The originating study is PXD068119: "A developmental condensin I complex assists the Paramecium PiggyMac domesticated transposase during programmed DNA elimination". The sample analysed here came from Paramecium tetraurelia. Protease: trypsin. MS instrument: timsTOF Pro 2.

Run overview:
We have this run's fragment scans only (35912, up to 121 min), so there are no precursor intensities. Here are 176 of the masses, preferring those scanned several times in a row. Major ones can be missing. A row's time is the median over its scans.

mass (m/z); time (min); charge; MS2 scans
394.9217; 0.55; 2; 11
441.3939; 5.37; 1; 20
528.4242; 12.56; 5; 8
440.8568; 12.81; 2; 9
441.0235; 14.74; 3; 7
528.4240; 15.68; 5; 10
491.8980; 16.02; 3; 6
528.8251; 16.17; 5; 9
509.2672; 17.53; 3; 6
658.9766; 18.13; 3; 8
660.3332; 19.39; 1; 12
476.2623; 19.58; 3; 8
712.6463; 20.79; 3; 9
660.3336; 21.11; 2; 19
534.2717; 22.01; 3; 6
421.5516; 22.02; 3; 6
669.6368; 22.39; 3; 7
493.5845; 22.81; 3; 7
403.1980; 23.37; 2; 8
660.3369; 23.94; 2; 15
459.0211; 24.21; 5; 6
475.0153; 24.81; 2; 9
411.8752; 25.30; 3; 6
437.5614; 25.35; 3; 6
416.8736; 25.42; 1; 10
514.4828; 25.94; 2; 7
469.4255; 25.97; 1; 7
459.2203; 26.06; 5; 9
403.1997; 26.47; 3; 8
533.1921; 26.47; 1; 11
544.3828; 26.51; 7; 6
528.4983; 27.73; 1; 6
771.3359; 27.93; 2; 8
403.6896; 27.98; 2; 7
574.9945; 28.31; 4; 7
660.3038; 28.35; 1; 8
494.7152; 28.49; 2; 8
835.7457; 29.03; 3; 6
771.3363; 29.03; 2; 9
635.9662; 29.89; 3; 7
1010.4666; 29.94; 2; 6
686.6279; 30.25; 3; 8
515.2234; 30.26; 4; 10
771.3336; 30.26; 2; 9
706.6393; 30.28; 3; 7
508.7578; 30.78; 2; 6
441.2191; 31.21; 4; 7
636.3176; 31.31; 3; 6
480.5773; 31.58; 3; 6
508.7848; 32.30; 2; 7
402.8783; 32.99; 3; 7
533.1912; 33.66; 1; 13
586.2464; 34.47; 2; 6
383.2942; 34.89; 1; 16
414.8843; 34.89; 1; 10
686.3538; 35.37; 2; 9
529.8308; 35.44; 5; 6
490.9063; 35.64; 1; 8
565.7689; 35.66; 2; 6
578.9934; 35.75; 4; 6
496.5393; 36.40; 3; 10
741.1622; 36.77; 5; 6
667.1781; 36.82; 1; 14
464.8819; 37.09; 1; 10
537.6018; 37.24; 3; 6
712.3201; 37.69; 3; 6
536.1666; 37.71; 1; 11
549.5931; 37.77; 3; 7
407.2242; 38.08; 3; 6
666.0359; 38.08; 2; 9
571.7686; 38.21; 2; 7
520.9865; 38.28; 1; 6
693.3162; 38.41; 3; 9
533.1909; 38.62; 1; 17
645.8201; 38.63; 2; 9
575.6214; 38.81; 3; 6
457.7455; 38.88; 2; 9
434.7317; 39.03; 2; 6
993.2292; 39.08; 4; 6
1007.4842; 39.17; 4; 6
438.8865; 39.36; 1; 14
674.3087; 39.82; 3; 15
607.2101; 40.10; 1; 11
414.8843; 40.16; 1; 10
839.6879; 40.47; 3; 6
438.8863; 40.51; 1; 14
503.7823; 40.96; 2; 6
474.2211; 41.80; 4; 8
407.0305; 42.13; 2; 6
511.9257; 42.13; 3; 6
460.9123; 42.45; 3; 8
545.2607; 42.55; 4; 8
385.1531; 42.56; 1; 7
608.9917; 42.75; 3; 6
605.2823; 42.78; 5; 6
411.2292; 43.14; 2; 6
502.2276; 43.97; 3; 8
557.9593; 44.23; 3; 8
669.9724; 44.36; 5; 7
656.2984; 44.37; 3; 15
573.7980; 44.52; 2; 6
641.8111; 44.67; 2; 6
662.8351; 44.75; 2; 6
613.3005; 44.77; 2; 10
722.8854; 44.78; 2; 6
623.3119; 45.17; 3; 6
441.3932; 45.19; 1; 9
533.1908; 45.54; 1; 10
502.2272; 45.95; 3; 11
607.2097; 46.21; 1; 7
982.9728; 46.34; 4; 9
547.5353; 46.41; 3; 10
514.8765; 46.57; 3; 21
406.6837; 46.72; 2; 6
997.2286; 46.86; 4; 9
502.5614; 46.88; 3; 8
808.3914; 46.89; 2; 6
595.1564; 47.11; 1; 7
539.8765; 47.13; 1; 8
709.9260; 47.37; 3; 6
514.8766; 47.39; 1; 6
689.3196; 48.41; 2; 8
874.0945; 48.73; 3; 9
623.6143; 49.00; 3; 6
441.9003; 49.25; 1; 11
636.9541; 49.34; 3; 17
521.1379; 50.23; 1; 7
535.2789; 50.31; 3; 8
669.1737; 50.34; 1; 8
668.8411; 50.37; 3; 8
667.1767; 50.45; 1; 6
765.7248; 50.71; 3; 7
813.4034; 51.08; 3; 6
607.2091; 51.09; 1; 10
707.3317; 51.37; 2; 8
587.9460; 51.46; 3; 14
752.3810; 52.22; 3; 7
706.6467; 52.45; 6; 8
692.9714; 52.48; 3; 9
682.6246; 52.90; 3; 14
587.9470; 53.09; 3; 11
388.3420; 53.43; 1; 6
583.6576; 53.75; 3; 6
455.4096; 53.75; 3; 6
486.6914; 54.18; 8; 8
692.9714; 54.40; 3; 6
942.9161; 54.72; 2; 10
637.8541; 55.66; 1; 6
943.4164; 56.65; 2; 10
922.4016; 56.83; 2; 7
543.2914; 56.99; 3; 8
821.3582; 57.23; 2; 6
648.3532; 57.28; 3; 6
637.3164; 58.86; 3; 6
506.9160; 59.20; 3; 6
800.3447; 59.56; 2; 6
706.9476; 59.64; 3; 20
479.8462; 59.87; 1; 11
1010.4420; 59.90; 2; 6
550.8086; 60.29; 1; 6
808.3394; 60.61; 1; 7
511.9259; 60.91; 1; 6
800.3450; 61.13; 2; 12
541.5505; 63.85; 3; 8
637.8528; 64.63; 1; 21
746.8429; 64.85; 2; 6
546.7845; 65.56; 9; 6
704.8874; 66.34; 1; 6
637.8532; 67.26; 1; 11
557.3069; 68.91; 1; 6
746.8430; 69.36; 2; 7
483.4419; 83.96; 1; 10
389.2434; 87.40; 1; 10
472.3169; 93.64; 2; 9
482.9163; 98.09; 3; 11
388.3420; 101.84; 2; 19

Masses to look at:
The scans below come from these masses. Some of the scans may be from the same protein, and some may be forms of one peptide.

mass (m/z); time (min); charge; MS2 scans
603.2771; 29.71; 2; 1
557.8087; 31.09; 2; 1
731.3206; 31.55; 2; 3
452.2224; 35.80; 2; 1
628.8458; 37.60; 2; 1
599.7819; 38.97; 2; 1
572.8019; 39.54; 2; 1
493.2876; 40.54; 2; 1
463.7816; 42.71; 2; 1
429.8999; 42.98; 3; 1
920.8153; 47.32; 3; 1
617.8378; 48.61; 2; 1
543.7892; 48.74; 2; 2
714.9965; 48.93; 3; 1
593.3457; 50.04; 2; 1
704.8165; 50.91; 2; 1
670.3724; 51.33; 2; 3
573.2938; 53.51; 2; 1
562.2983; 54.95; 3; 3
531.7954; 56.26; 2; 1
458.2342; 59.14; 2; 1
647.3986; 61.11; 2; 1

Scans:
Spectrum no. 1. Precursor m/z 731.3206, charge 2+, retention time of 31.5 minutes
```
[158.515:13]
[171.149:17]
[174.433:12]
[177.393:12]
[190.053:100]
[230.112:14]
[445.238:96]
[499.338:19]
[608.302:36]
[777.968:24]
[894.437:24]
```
Proposed peptides:
  (+42.01)-M(+15.99)YSQGTQYPNSK - 90%
Protein: C3H1-type domain-containing protein (GSPATT00011122001, A0CXH3)
Fragment annotation: 190.053 (b1), 230.112 (internal TQ), 445.238 (y4), 608.302 (y5), 894.437 (y8)

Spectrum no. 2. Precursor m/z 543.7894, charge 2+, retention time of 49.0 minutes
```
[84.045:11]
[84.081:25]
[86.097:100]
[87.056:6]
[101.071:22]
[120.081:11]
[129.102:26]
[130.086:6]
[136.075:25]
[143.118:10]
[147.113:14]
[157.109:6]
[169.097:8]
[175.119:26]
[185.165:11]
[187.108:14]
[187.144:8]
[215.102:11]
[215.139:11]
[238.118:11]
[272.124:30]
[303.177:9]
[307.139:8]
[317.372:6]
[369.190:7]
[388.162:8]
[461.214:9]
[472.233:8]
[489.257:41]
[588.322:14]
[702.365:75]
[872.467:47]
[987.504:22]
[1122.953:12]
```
Proposed peptides:
  VDGLNVWQR - 99%
Protein: Calcium/calmodulin-binding membrane protein PCM4-related (PTMB.343, Q6BFM9)
Fragment annotation: 84.045 (imm Q-NH3), 86.097 (imm L/I), 87.056 (imm N), 101.071 (imm Q), 157.109 (y1-H2O), 175.119 (y1), 187.108 (a2), 215.102 (b2), 272.124 (b3), 303.177 (y2), 472.233 (y3-NH3), 489.257 (y3), 588.322 (y4), 702.365 (y5), 872.467 (y7), 987.504 (y8)

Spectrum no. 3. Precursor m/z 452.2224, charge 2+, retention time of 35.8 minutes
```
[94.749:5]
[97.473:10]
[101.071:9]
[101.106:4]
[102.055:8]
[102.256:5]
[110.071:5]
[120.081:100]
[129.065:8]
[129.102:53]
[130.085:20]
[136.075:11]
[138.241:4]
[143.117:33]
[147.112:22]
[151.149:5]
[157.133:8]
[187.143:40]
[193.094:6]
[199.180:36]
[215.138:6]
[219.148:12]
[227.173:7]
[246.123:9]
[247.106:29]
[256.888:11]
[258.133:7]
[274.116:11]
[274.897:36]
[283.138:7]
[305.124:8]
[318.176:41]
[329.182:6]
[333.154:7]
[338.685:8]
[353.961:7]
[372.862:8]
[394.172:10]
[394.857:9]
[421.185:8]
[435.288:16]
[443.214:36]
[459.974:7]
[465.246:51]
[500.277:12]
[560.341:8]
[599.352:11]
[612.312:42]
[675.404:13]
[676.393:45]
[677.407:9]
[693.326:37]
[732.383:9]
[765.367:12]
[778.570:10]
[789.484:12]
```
Proposed peptides:
  QYFFGNK - 85%
  none of these - 15%
Protein: Uncharacterized protein (GSPATT00007730001, A0CIH8)
Fragment annotation: 101.071 (a1), 101.106 (imm K), 120.081 (imm F), 129.102 (y1-H2O), 130.085 (y1-NH3), 136.075 (imm Y), 147.112 (y1), 274.116 (b2-H2O), 318.176 (y3), 421.185 (b3-H2O), 443.214 (p-H2O++), 465.246 (y4), 612.312 (y5)

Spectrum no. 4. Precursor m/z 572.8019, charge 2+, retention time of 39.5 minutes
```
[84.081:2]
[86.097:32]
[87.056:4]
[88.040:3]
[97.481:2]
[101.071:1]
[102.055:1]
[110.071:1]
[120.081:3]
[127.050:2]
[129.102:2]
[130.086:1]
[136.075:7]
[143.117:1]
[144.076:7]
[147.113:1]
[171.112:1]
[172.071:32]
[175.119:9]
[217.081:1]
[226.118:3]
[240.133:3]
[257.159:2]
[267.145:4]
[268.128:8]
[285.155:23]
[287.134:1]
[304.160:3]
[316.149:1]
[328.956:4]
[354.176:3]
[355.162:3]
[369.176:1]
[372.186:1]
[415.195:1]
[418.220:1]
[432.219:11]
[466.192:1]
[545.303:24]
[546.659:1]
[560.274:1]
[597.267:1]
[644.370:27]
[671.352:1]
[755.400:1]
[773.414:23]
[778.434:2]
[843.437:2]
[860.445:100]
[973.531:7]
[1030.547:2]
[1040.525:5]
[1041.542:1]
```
Proposed peptides:
  NGLSEVIQER - 99%
Protein: Single-stranded DNA binding protein Ssb-like OB fold domain-containing protein (GSPATT00033846001, A0C0Q3)
Fragment annotation: 86.097 (imm L/I), 87.056 (a1), 101.071 (imm Q), 102.055 (imm E), 143.117 (internal GL-CO), 144.076 (a2), 171.112 (internal GL), 172.071 (b2), 175.119 (y1), 217.081 (internal SE), 257.159 (a3), 267.145 (b3-H2O), 268.128 (b3-NH3), 285.155 (b3), 287.134 (y2-NH3), 304.160 (y2), 316.149 (internal SEV), 354.176 (b4-H2O), 355.162 (b4-NH3), 372.186 (b4), 415.195 (y3-NH3), 432.219 (y3), 545.303 (y4), 644.370 (y5), 755.400 (y6-H2O), 773.414 (y6), 860.445 (y7), 973.531 (y8), 1030.547 (y9)

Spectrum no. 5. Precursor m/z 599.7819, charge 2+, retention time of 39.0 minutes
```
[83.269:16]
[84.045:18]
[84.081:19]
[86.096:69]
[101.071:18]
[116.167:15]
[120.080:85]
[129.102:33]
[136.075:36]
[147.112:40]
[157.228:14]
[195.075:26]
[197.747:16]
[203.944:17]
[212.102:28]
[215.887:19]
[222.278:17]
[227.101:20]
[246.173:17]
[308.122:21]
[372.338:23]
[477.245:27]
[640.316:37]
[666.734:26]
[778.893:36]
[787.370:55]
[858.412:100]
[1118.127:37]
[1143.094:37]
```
Proposed peptides:
  NPEAFYC(+57.02)VAK - 99%
Protein: Deacetylase sirtuin-type domain-containing protein (GSPATT00035536001, A0C6J0)
Fragment annotation: 84.045 (imm E-H2O), 84.081 (imm K-NH3), 120.080 (imm F), 129.102 (y1-H2O), 136.075 (imm Y), 147.112 (y1), 195.075 (b2-NH3), 212.102 (b2), 227.101 (internal PE), 477.245 (y4), 640.316 (y5), 787.370 (y6), 858.412 (y7)

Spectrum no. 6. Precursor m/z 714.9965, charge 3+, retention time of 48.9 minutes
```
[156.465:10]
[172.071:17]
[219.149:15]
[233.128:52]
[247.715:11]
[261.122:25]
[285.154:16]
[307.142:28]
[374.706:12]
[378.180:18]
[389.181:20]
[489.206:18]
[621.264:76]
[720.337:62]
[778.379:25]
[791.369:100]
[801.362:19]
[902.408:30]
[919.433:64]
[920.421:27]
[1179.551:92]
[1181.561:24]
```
Proposed peptides:
  NGLTTQDAYPYQAVDQAC(+57.02)K - 99%
Protein: cathepsin L (GSPATT00001018001, A0CKI7)
Fragment annotation: 172.071 (b2), 233.128 (internal YP-CO), 261.122 (internal YP), 285.154 (b3), 307.142 (y2), 378.180 (y3), 389.181 (internal PYQ), 489.206 (y4-NH3), 621.264 (y5), 720.337 (y6), 791.369 (y7), 801.362 (b8), 902.408 (y8-NH3), 919.433 (y8), 1179.551 (y10)

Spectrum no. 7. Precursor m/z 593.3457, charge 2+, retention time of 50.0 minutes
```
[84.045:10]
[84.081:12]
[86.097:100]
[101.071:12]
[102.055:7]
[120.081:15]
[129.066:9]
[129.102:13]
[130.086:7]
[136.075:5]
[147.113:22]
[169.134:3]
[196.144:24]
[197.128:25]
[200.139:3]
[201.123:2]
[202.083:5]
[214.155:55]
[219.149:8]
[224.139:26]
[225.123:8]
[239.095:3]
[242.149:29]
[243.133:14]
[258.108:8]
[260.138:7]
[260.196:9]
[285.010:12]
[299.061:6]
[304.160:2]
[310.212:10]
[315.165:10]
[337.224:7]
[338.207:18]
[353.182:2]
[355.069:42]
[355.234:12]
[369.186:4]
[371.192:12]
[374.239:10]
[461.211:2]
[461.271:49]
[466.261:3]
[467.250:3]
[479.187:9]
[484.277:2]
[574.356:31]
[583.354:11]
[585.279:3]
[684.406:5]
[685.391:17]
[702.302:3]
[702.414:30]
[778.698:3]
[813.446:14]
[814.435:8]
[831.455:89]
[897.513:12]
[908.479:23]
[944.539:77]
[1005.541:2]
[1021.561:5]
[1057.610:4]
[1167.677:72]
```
Proposed peptides:
  QLIEQISNLK - 99%
Protein: Deacetylase sirtuin-type domain-containing protein (GSPATT00035536001, A0C6J0)
Fragment annotation: 84.045 (imm E-H2O), 84.081 (imm K-NH3), 86.097 (imm L/I), 101.071 (a1), 102.055 (imm E), 129.102 (y1-H2O), 130.086 (y1-NH3), 147.113 (y1), 201.123 (internal IS), 202.083 (internal SN), 214.155 (a2), 224.139 (b2-H2O), 225.123 (b2-NH3), 242.149 (b2), 243.133 (internal IE), 258.108 (internal EQ), 260.196 (y2), 315.165 (internal ISN), 337.224 (b3-H2O), 338.207 (b3-NH3), 353.182 (internal IEQ-H2O), 355.234 (b3), 371.192 (internal IEQ), 374.239 (y3), 461.271 (y4), 466.261 (b4-H2O), 467.250 (b4-NH3), 484.277 (b4), 574.356 (y5), 684.406 (y6-H2O), 685.391 (y6-NH3), 702.414 (y6), 813.446 (y7-H2O), 814.435 (y7-NH3), 831.455 (y7), 908.479 (b8-H2O), 944.539 (y8), 1021.561 (b9-H2O)

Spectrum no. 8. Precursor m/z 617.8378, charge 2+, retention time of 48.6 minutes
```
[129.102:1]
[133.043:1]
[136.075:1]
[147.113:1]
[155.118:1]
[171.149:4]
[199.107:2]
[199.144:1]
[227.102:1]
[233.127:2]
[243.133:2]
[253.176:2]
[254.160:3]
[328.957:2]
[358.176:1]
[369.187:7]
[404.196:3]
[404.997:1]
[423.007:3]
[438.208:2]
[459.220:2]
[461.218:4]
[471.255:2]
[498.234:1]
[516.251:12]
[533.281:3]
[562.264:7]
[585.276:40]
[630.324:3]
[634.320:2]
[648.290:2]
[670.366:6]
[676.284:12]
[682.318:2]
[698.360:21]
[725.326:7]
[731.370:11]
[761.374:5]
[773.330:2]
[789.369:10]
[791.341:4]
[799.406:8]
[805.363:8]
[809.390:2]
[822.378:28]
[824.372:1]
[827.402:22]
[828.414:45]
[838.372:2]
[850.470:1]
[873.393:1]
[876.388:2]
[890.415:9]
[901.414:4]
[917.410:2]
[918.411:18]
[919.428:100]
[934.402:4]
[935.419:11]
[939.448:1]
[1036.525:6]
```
Proposed peptides:
  VVGEYANILEK - 90%
Protein: Single-stranded DNA binding protein Ssb-like OB fold domain-containing protein (GSPATT00033846001, A0C0Q3)
Fragment annotation: 129.102 (y1-H2O), 136.075 (imm Y), 147.113 (y1), 171.149 (a2), 199.144 (b2), 670.366 (y6-NH3), 828.414 (b8-H2O), 850.470 (y7), 1036.525 (y9)

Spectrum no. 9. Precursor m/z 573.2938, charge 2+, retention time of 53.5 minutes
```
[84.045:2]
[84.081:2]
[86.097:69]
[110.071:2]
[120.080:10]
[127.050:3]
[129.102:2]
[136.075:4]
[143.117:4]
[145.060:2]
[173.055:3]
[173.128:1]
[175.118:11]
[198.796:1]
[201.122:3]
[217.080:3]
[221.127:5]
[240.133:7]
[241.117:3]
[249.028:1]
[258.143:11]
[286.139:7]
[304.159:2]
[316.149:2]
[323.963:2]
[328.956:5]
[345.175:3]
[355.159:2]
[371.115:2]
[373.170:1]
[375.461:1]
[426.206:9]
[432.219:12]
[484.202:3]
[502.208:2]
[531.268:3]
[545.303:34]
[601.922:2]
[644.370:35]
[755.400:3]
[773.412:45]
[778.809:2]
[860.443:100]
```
Compared with scan 4, the neutral mass is about 0.98 Da heavier. Shared peaks include scan 4's y1, y2, y3, y4, y5, y6 and y7. Shifted by that mass: scan 4's b2 to 173.055, b3 to 286.139, b4 to 373.170.
Proposed peptides:
  N(+0.98)GLSEVIQER - 99%
Protein: Single-stranded DNA binding protein Ssb-like OB fold domain-containing protein (GSPATT00033846001, A0C0Q3)
Fragment annotation: 84.045 (imm E-H2O), 86.097 (imm L/I), 145.060 (a2), 173.055 (b2), 173.128 (internal LS-CO), 175.118 (y1), 201.122 (internal LS), 217.080 (internal SE), 258.143 (a3), 286.139 (b3), 304.159 (y2), 316.149 (internal SEV), 345.175 (a4), 355.159 (b4-H2O), 373.170 (b4), 432.219 (y3), 484.202 (b5-H2O), 502.208 (b5), 545.303 (y4), 644.370 (y5), 755.400 (y6-H2O), 773.412 (y6), 860.443 (y7)

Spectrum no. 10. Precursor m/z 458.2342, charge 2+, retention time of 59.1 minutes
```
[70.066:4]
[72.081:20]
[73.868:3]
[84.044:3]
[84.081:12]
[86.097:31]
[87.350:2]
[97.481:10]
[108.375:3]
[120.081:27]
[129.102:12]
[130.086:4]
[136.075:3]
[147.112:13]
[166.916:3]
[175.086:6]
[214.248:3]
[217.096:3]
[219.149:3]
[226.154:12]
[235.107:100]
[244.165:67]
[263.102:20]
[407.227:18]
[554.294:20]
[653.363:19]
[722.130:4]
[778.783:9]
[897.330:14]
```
Proposed peptides:
  DFVFYPK - 99%
Protein: Glutathione S-transferase (GSPATT00005873001, A0BZQ4)
Fragment annotation: 70.066 (imm P), 72.081 (imm V), 84.081 (imm K-NH3), 120.081 (imm F), 129.102 (y1-H2O), 130.086 (y1-NH3), 136.075 (imm Y), 147.112 (y1), 226.154 (y2-H2O), 235.107 (a2), 244.165 (y2), 263.102 (b2), 407.227 (y3), 554.294 (y4), 653.363 (y5)

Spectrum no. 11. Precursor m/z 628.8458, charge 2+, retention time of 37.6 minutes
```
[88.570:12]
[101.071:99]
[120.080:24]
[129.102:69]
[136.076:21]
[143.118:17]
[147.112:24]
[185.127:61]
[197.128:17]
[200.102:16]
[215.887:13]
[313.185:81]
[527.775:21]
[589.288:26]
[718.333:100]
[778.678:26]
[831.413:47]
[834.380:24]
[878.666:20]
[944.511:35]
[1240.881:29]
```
Proposed peptides:
  LAQLLEQEANK - 99%
Protein: T-complex protein 1 subunit alpha (GSPATT00009159001, A0CPQ0)
Fragment annotation: 101.071 (imm Q), 129.102 (y1-H2O), 147.112 (y1), 185.127 (b2), 200.102 (internal AQ), 313.185 (b3), 527.775 (y9-H2O++), 589.288 (y5), 718.333 (y6), 831.413 (y7)

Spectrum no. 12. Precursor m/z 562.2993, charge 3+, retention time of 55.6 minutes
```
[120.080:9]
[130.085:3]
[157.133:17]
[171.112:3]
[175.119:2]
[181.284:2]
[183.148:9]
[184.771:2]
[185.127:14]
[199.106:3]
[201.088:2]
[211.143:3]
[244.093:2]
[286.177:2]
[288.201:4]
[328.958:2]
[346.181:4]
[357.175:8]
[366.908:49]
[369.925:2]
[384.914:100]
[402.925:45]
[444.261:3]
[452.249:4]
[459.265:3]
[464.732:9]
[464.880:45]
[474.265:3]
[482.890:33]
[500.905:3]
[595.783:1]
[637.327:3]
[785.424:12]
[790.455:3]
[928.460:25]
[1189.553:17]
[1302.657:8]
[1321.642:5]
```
Proposed peptides:
  AITPLGGFPH(+57.02)YGEIR - 70%
  none of these - 30%
Protein: 60S ribosomal protein L3 (GSPATT00002362001, A0DGR6), if the peptide is right
Fragment annotation: 120.080 (imm F), 157.133 (a2), 175.119 (y1), 185.127 (b2), 286.177 (b3), 288.201 (y2), 464.732 (y7++), 474.265 (y4), 637.327 (y5), 928.460 (y7), 1189.553 (y10), 1302.657 (y11)

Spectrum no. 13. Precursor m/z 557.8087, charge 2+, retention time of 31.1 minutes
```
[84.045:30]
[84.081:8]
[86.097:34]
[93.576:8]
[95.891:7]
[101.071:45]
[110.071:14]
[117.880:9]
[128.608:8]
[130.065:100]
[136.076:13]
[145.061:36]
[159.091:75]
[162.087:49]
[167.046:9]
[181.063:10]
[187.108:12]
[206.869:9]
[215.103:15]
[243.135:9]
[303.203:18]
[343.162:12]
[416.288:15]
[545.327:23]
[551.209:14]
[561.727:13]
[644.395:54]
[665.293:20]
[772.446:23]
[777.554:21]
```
Proposed peptides:
  VDQQVEIGVK - 99%
Protein: Nucleoplasmin-like domain-containing protein (GSPATT00006207001, A0C0N7)
Fragment annotation: 84.045 (imm E-H2O), 84.081 (imm K-NH3), 86.097 (imm L/I), 101.071 (imm Q), 187.108 (a2), 215.103 (b2), 303.203 (y3), 343.162 (b3), 416.288 (y4), 545.327 (y5), 644.395 (y6), 772.446 (y7)

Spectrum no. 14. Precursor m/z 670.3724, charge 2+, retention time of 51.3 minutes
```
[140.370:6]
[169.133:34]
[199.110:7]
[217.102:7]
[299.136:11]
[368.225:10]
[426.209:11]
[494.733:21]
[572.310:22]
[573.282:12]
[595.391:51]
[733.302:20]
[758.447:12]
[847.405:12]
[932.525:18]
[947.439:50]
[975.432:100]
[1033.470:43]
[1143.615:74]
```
Proposed peptides:
  PVPNSSYPIPLR - 90%
Protein: Chromosome undetermined scaffold_129, whole genome shotgun sequence (GSPATT00003709001, A0BU73)
Fragment annotation: 169.133 (a2), 299.136 (internal PNS), 368.225 (y3-NH3), 572.310 (y10++), 595.391 (y5), 932.525 (y8), 1143.615 (y10)

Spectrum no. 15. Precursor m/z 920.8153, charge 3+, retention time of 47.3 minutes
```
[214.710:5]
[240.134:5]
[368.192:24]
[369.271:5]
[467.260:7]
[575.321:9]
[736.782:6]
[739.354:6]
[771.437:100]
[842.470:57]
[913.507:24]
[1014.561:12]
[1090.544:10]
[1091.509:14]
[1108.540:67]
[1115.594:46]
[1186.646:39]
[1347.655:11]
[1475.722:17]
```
Proposed peptides:
  VGDLLHGNSGSAPAAQVATTAAPVAQQTK - 90%
Protein: 60S acidic ribosomal protein P1 (GSPATT00007386001, A0CGM9)
Fragment annotation: 240.134 (internal APA), 368.192 (internal PAAQ), 467.260 (internal PAAQV), 575.321 (y5), 771.437 (y7), 842.470 (y8), 913.507 (y9), 1014.561 (y10), 1090.544 (b12-H2O), 1091.509 (b12-NH3), 1108.540 (b12), 1115.594 (y11), 1186.646 (y12), 1347.655 (b15), 1475.722 (b16)

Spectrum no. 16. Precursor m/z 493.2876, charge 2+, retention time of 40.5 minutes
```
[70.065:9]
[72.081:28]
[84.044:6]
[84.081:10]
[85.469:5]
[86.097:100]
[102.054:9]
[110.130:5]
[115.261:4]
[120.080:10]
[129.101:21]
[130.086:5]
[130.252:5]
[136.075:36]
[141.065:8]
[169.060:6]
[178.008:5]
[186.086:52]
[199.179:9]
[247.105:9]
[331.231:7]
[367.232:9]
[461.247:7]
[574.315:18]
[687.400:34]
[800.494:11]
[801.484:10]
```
Proposed peptides:
  ANIINEALK - 90%
Protein: a variant or close relative of NOWA1 protein (nowa1, Q5DUI5)
Fragment annotation: 84.044 (imm E-H2O), 84.081 (imm K-NH3), 86.097 (imm L/I), 102.054 (imm E), 129.101 (y1-H2O), 130.086 (y1-NH3), 169.060 (b2-NH3), 186.086 (b2), 331.231 (y3), 574.315 (y5), 687.400 (y6), 800.494 (y7)

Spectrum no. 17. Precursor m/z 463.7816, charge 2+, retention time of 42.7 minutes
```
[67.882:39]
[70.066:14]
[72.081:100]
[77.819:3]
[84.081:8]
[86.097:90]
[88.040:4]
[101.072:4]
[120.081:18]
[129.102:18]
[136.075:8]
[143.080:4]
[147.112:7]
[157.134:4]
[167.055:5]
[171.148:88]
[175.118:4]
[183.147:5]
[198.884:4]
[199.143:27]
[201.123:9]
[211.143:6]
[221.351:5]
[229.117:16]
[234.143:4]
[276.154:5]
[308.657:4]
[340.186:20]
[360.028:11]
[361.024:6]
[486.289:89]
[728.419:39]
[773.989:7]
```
Proposed peptides:
  VVEIPLEK - 90%
Protein: a variant or close relative of Uncharacterized protein (GSPATT00010372001, A0CTM1)
Fragment annotation: 70.066 (imm P), 72.081 (imm V), 84.081 (imm K-NH3), 86.097 (imm L/I), 129.102 (y1-H2O), 147.112 (y1), 171.148 (a2), 183.147 (internal IP-CO), 199.143 (b2), 201.123 (internal VE-CO), 211.143 (internal IP), 229.117 (internal VE), 276.154 (y2), 340.186 (internal EIP), 486.289 (y4), 728.419 (y6)

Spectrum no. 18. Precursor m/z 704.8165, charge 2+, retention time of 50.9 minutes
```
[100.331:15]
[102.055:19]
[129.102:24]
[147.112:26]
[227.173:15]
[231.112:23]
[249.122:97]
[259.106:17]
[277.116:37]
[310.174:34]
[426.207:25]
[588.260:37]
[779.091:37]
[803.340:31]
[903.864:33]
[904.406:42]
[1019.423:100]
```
Proposed peptides:
  EFLDTSQYDYK - 99%
Protein: Uncharacterized protein (GSPATT00011501001, A0CYN3)
Fragment annotation: 102.055 (a1), 129.102 (y1-H2O), 147.112 (y1), 249.122 (a2), 259.106 (b2-H2O), 277.116 (b2), 310.174 (y2), 588.260 (y4), 904.406 (y7), 1019.423 (y8)

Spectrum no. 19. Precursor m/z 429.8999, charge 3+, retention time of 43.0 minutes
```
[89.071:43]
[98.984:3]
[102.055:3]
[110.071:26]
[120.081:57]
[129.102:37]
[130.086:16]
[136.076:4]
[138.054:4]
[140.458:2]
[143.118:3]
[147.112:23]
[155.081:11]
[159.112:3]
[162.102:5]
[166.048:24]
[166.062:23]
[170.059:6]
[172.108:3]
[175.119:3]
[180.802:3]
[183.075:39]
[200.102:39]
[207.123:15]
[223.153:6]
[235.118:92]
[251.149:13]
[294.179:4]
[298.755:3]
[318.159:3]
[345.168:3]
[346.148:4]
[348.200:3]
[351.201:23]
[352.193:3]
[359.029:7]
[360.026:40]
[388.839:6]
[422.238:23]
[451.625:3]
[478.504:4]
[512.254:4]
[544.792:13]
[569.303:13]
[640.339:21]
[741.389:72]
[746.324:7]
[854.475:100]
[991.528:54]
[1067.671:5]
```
Proposed peptides:
  AQPHLTAFAGFK - 99%
Protein: 60S ribosomal protein L3 (GSPATT00002362001, A0DGR6)
Fragment annotation: 110.071 (imm H), 120.081 (imm F), 129.102 (y1-H2O), 130.086 (y1-NH3), 147.112 (y1), 172.108 (a2), 183.075 (b2-NH3), 200.102 (b2), 207.123 (internal PH-CO), 223.153 (internal HL-CO), 235.118 (internal PH), 251.149 (internal HL), 294.179 (y2), 348.200 (internal PHL), 351.201 (y3), 352.193 (internal HLT), 422.238 (y4), 544.792 (y10++), 569.303 (y5), 640.339 (y6), 741.389 (y7), 854.475 (y8), 991.528 (y9)

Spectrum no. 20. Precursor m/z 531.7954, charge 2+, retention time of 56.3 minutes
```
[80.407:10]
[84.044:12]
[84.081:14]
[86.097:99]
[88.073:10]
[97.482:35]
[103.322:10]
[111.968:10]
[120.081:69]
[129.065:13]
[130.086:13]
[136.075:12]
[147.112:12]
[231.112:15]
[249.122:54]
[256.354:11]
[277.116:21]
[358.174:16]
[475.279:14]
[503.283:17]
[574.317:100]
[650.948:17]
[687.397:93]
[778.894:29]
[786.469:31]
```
Proposed peptides:
  EFVLANLEK - 99%
Protein: Nucleoplasmin-like domain-containing protein (GSPATT00006207001, A0C0N7)
Fragment annotation: 84.044 (imm E-H2O), 84.081 (imm K-NH3), 86.097 (imm L/I), 120.081 (imm F), 130.086 (y1-NH3), 147.112 (y1), 249.122 (a2), 277.116 (b2), 358.174 (b3-H2O), 503.283 (y4), 574.317 (y5), 687.397 (y6), 786.469 (y7)

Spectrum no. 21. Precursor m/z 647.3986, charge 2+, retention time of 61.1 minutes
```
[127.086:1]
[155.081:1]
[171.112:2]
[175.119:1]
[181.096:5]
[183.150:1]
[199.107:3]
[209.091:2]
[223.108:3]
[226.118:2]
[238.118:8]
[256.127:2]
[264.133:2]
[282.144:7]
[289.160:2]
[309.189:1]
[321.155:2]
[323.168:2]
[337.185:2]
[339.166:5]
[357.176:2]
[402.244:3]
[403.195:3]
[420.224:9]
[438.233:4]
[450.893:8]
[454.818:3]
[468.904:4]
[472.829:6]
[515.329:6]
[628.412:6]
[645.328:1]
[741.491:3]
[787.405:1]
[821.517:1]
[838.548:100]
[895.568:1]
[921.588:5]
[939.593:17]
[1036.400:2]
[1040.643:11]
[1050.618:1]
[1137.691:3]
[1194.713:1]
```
Proposed peptides:
  VGPTTPIILINR - 99%
Protein: Deacetylase sirtuin-type domain-containing protein (GSPATT00035536001, A0C6J0)
Fragment annotation: 127.086 (internal GP-CO), 155.081 (internal GP), 171.112 (internal PT-CO), 175.119 (y1), 181.096 (internal PT-H2O), 199.107 (internal PT), 238.118 (internal GPT-H2O), 256.127 (internal GPT), 289.160 (y2), 337.185 (b4-H2O), 357.176 (internal GPTT), 402.244 (y3), 438.233 (b5-H2O), 515.329 (y4), 628.412 (y5), 741.491 (y6), 821.517 (y7-NH3), 838.548 (y7), 921.588 (y8-H2O), 939.593 (y8), 1040.643 (y9), 1137.691 (y10), 1194.713 (y11)

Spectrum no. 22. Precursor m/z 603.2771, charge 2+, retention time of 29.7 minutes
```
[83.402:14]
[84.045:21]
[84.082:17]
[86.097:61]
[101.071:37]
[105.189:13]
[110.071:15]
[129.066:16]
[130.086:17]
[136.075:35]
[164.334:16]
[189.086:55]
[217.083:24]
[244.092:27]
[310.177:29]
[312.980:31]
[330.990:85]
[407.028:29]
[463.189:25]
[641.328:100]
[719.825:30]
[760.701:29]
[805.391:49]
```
Proposed peptides:
  TDQGYPAYYK - 70%
  none of these - 30%
Protein: Papain family cysteine protease (GSPATT00027318001, A0EI50), if the peptide is right
Fragment annotation: 84.045 (imm Q-NH3), 84.082 (imm K-NH3), 101.071 (imm Q), 130.086 (y1-NH3), 136.075 (imm Y), 189.086 (a2), 217.083 (b2), 310.177 (y2), 641.328 (y5)

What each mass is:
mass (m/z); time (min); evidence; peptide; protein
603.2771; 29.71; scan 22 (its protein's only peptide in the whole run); TDQGYPAYYK (uncertain); Papain family cysteine protease (A0EI50), if the peptide is right (rests on one peptide)
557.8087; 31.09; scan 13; VDQQVEIGVK; Nucleoplasmin-like domain-containing protein (A0C0N7)
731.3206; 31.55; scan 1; (+42.01)-M(+15.99)YSQGTQYPNSK; C3H1-type domain-containing protein (A0CXH3)
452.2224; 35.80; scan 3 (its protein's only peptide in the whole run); QYFFGNK; Uncharacterized protein (A0CIH8) (rests on one peptide)
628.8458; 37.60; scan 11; LAQLLEQEANK; T-complex protein 1 subunit alpha (A0CPQ0)
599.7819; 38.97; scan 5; NPEAFYC(+57.02)VAK; Deacetylase sirtuin-type domain-containing protein (A0C6J0)
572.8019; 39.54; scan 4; NGLSEVIQER; Single-stranded DNA binding protein Ssb-like OB fold domain-containing protein (A0C0Q3)
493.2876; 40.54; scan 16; ANIINEALK; a variant or close relative of nowa1
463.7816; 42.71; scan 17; VVEIPLEK; a variant or close relative of Uncharacterized protein (A0CTM1)
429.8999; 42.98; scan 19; AQPHLTAFAGFK; 60S ribosomal protein L3 (A0DGR6)
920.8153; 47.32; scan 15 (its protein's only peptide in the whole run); VGDLLHGNSGSAPAAQVATTAAPVAQQTK; 60S acidic ribosomal protein P1 (A0CGM9) (rests on one peptide)
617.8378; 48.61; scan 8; VVGEYANILEK; Single-stranded DNA binding protein Ssb-like OB fold domain-containing protein (A0C0Q3)
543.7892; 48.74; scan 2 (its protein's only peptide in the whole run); VDGLNVWQR; PTMB.343 (rests on one peptide)
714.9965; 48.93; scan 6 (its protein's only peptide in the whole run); NGLTTQDAYPYQAVDQAC(+57.02)K; cathepsin L (A0CKI7) (rests on one peptide)
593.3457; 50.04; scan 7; QLIEQISNLK; Deacetylase sirtuin-type domain-containing protein (A0C6J0)
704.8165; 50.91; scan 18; EFLDTSQYDYK; Uncharacterized protein (A0CYN3)
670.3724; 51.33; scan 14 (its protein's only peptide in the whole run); PVPNSSYPIPLR; Chromosome undetermined scaffold_129, whole genome shotgun sequence (A0BU73) (rests on one peptide)
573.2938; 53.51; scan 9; N(+0.98)GLSEVIQER; Single-stranded DNA binding protein Ssb-like OB fold domain-containing protein (A0C0Q3)
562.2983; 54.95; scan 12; AITPLGGFPH(+57.02)YGEIR (uncertain); 60S ribosomal protein L3 (A0DGR6), if the peptide is right
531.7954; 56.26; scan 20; EFVLANLEK; Nucleoplasmin-like domain-containing protein (A0C0N7)
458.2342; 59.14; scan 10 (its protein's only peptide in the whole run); DFVFYPK; Glutathione S-transferase (A0BZQ4) (rests on one peptide)
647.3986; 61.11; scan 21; VGPTTPIILINR; Deacetylase sirtuin-type domain-containing protein (A0C6J0)

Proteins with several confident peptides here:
- Scans 4, 8 and 9: 2 peptides of Single-stranded DNA binding protein Ssb-like OB fold domain-containing protein (GSPATT00033846001, A0C0Q3). These scans cover residues 71-81 and 89-98 of its 201 residues.
- Scans 5, 7 and 21: 3 peptides of Deacetylase sirtuin-type domain-containing protein (GSPATT00035536001, A0C6J0). These scans cover residues 179-188, 260-269 and 409-420 of its 449 residues.
- Scans 13 and 20: 2 peptides of Nucleoplasmin-like domain-containing protein (GSPATT00006207001, A0C0N7). These scans cover residues 47-55 and 69-78 of its 341 residues.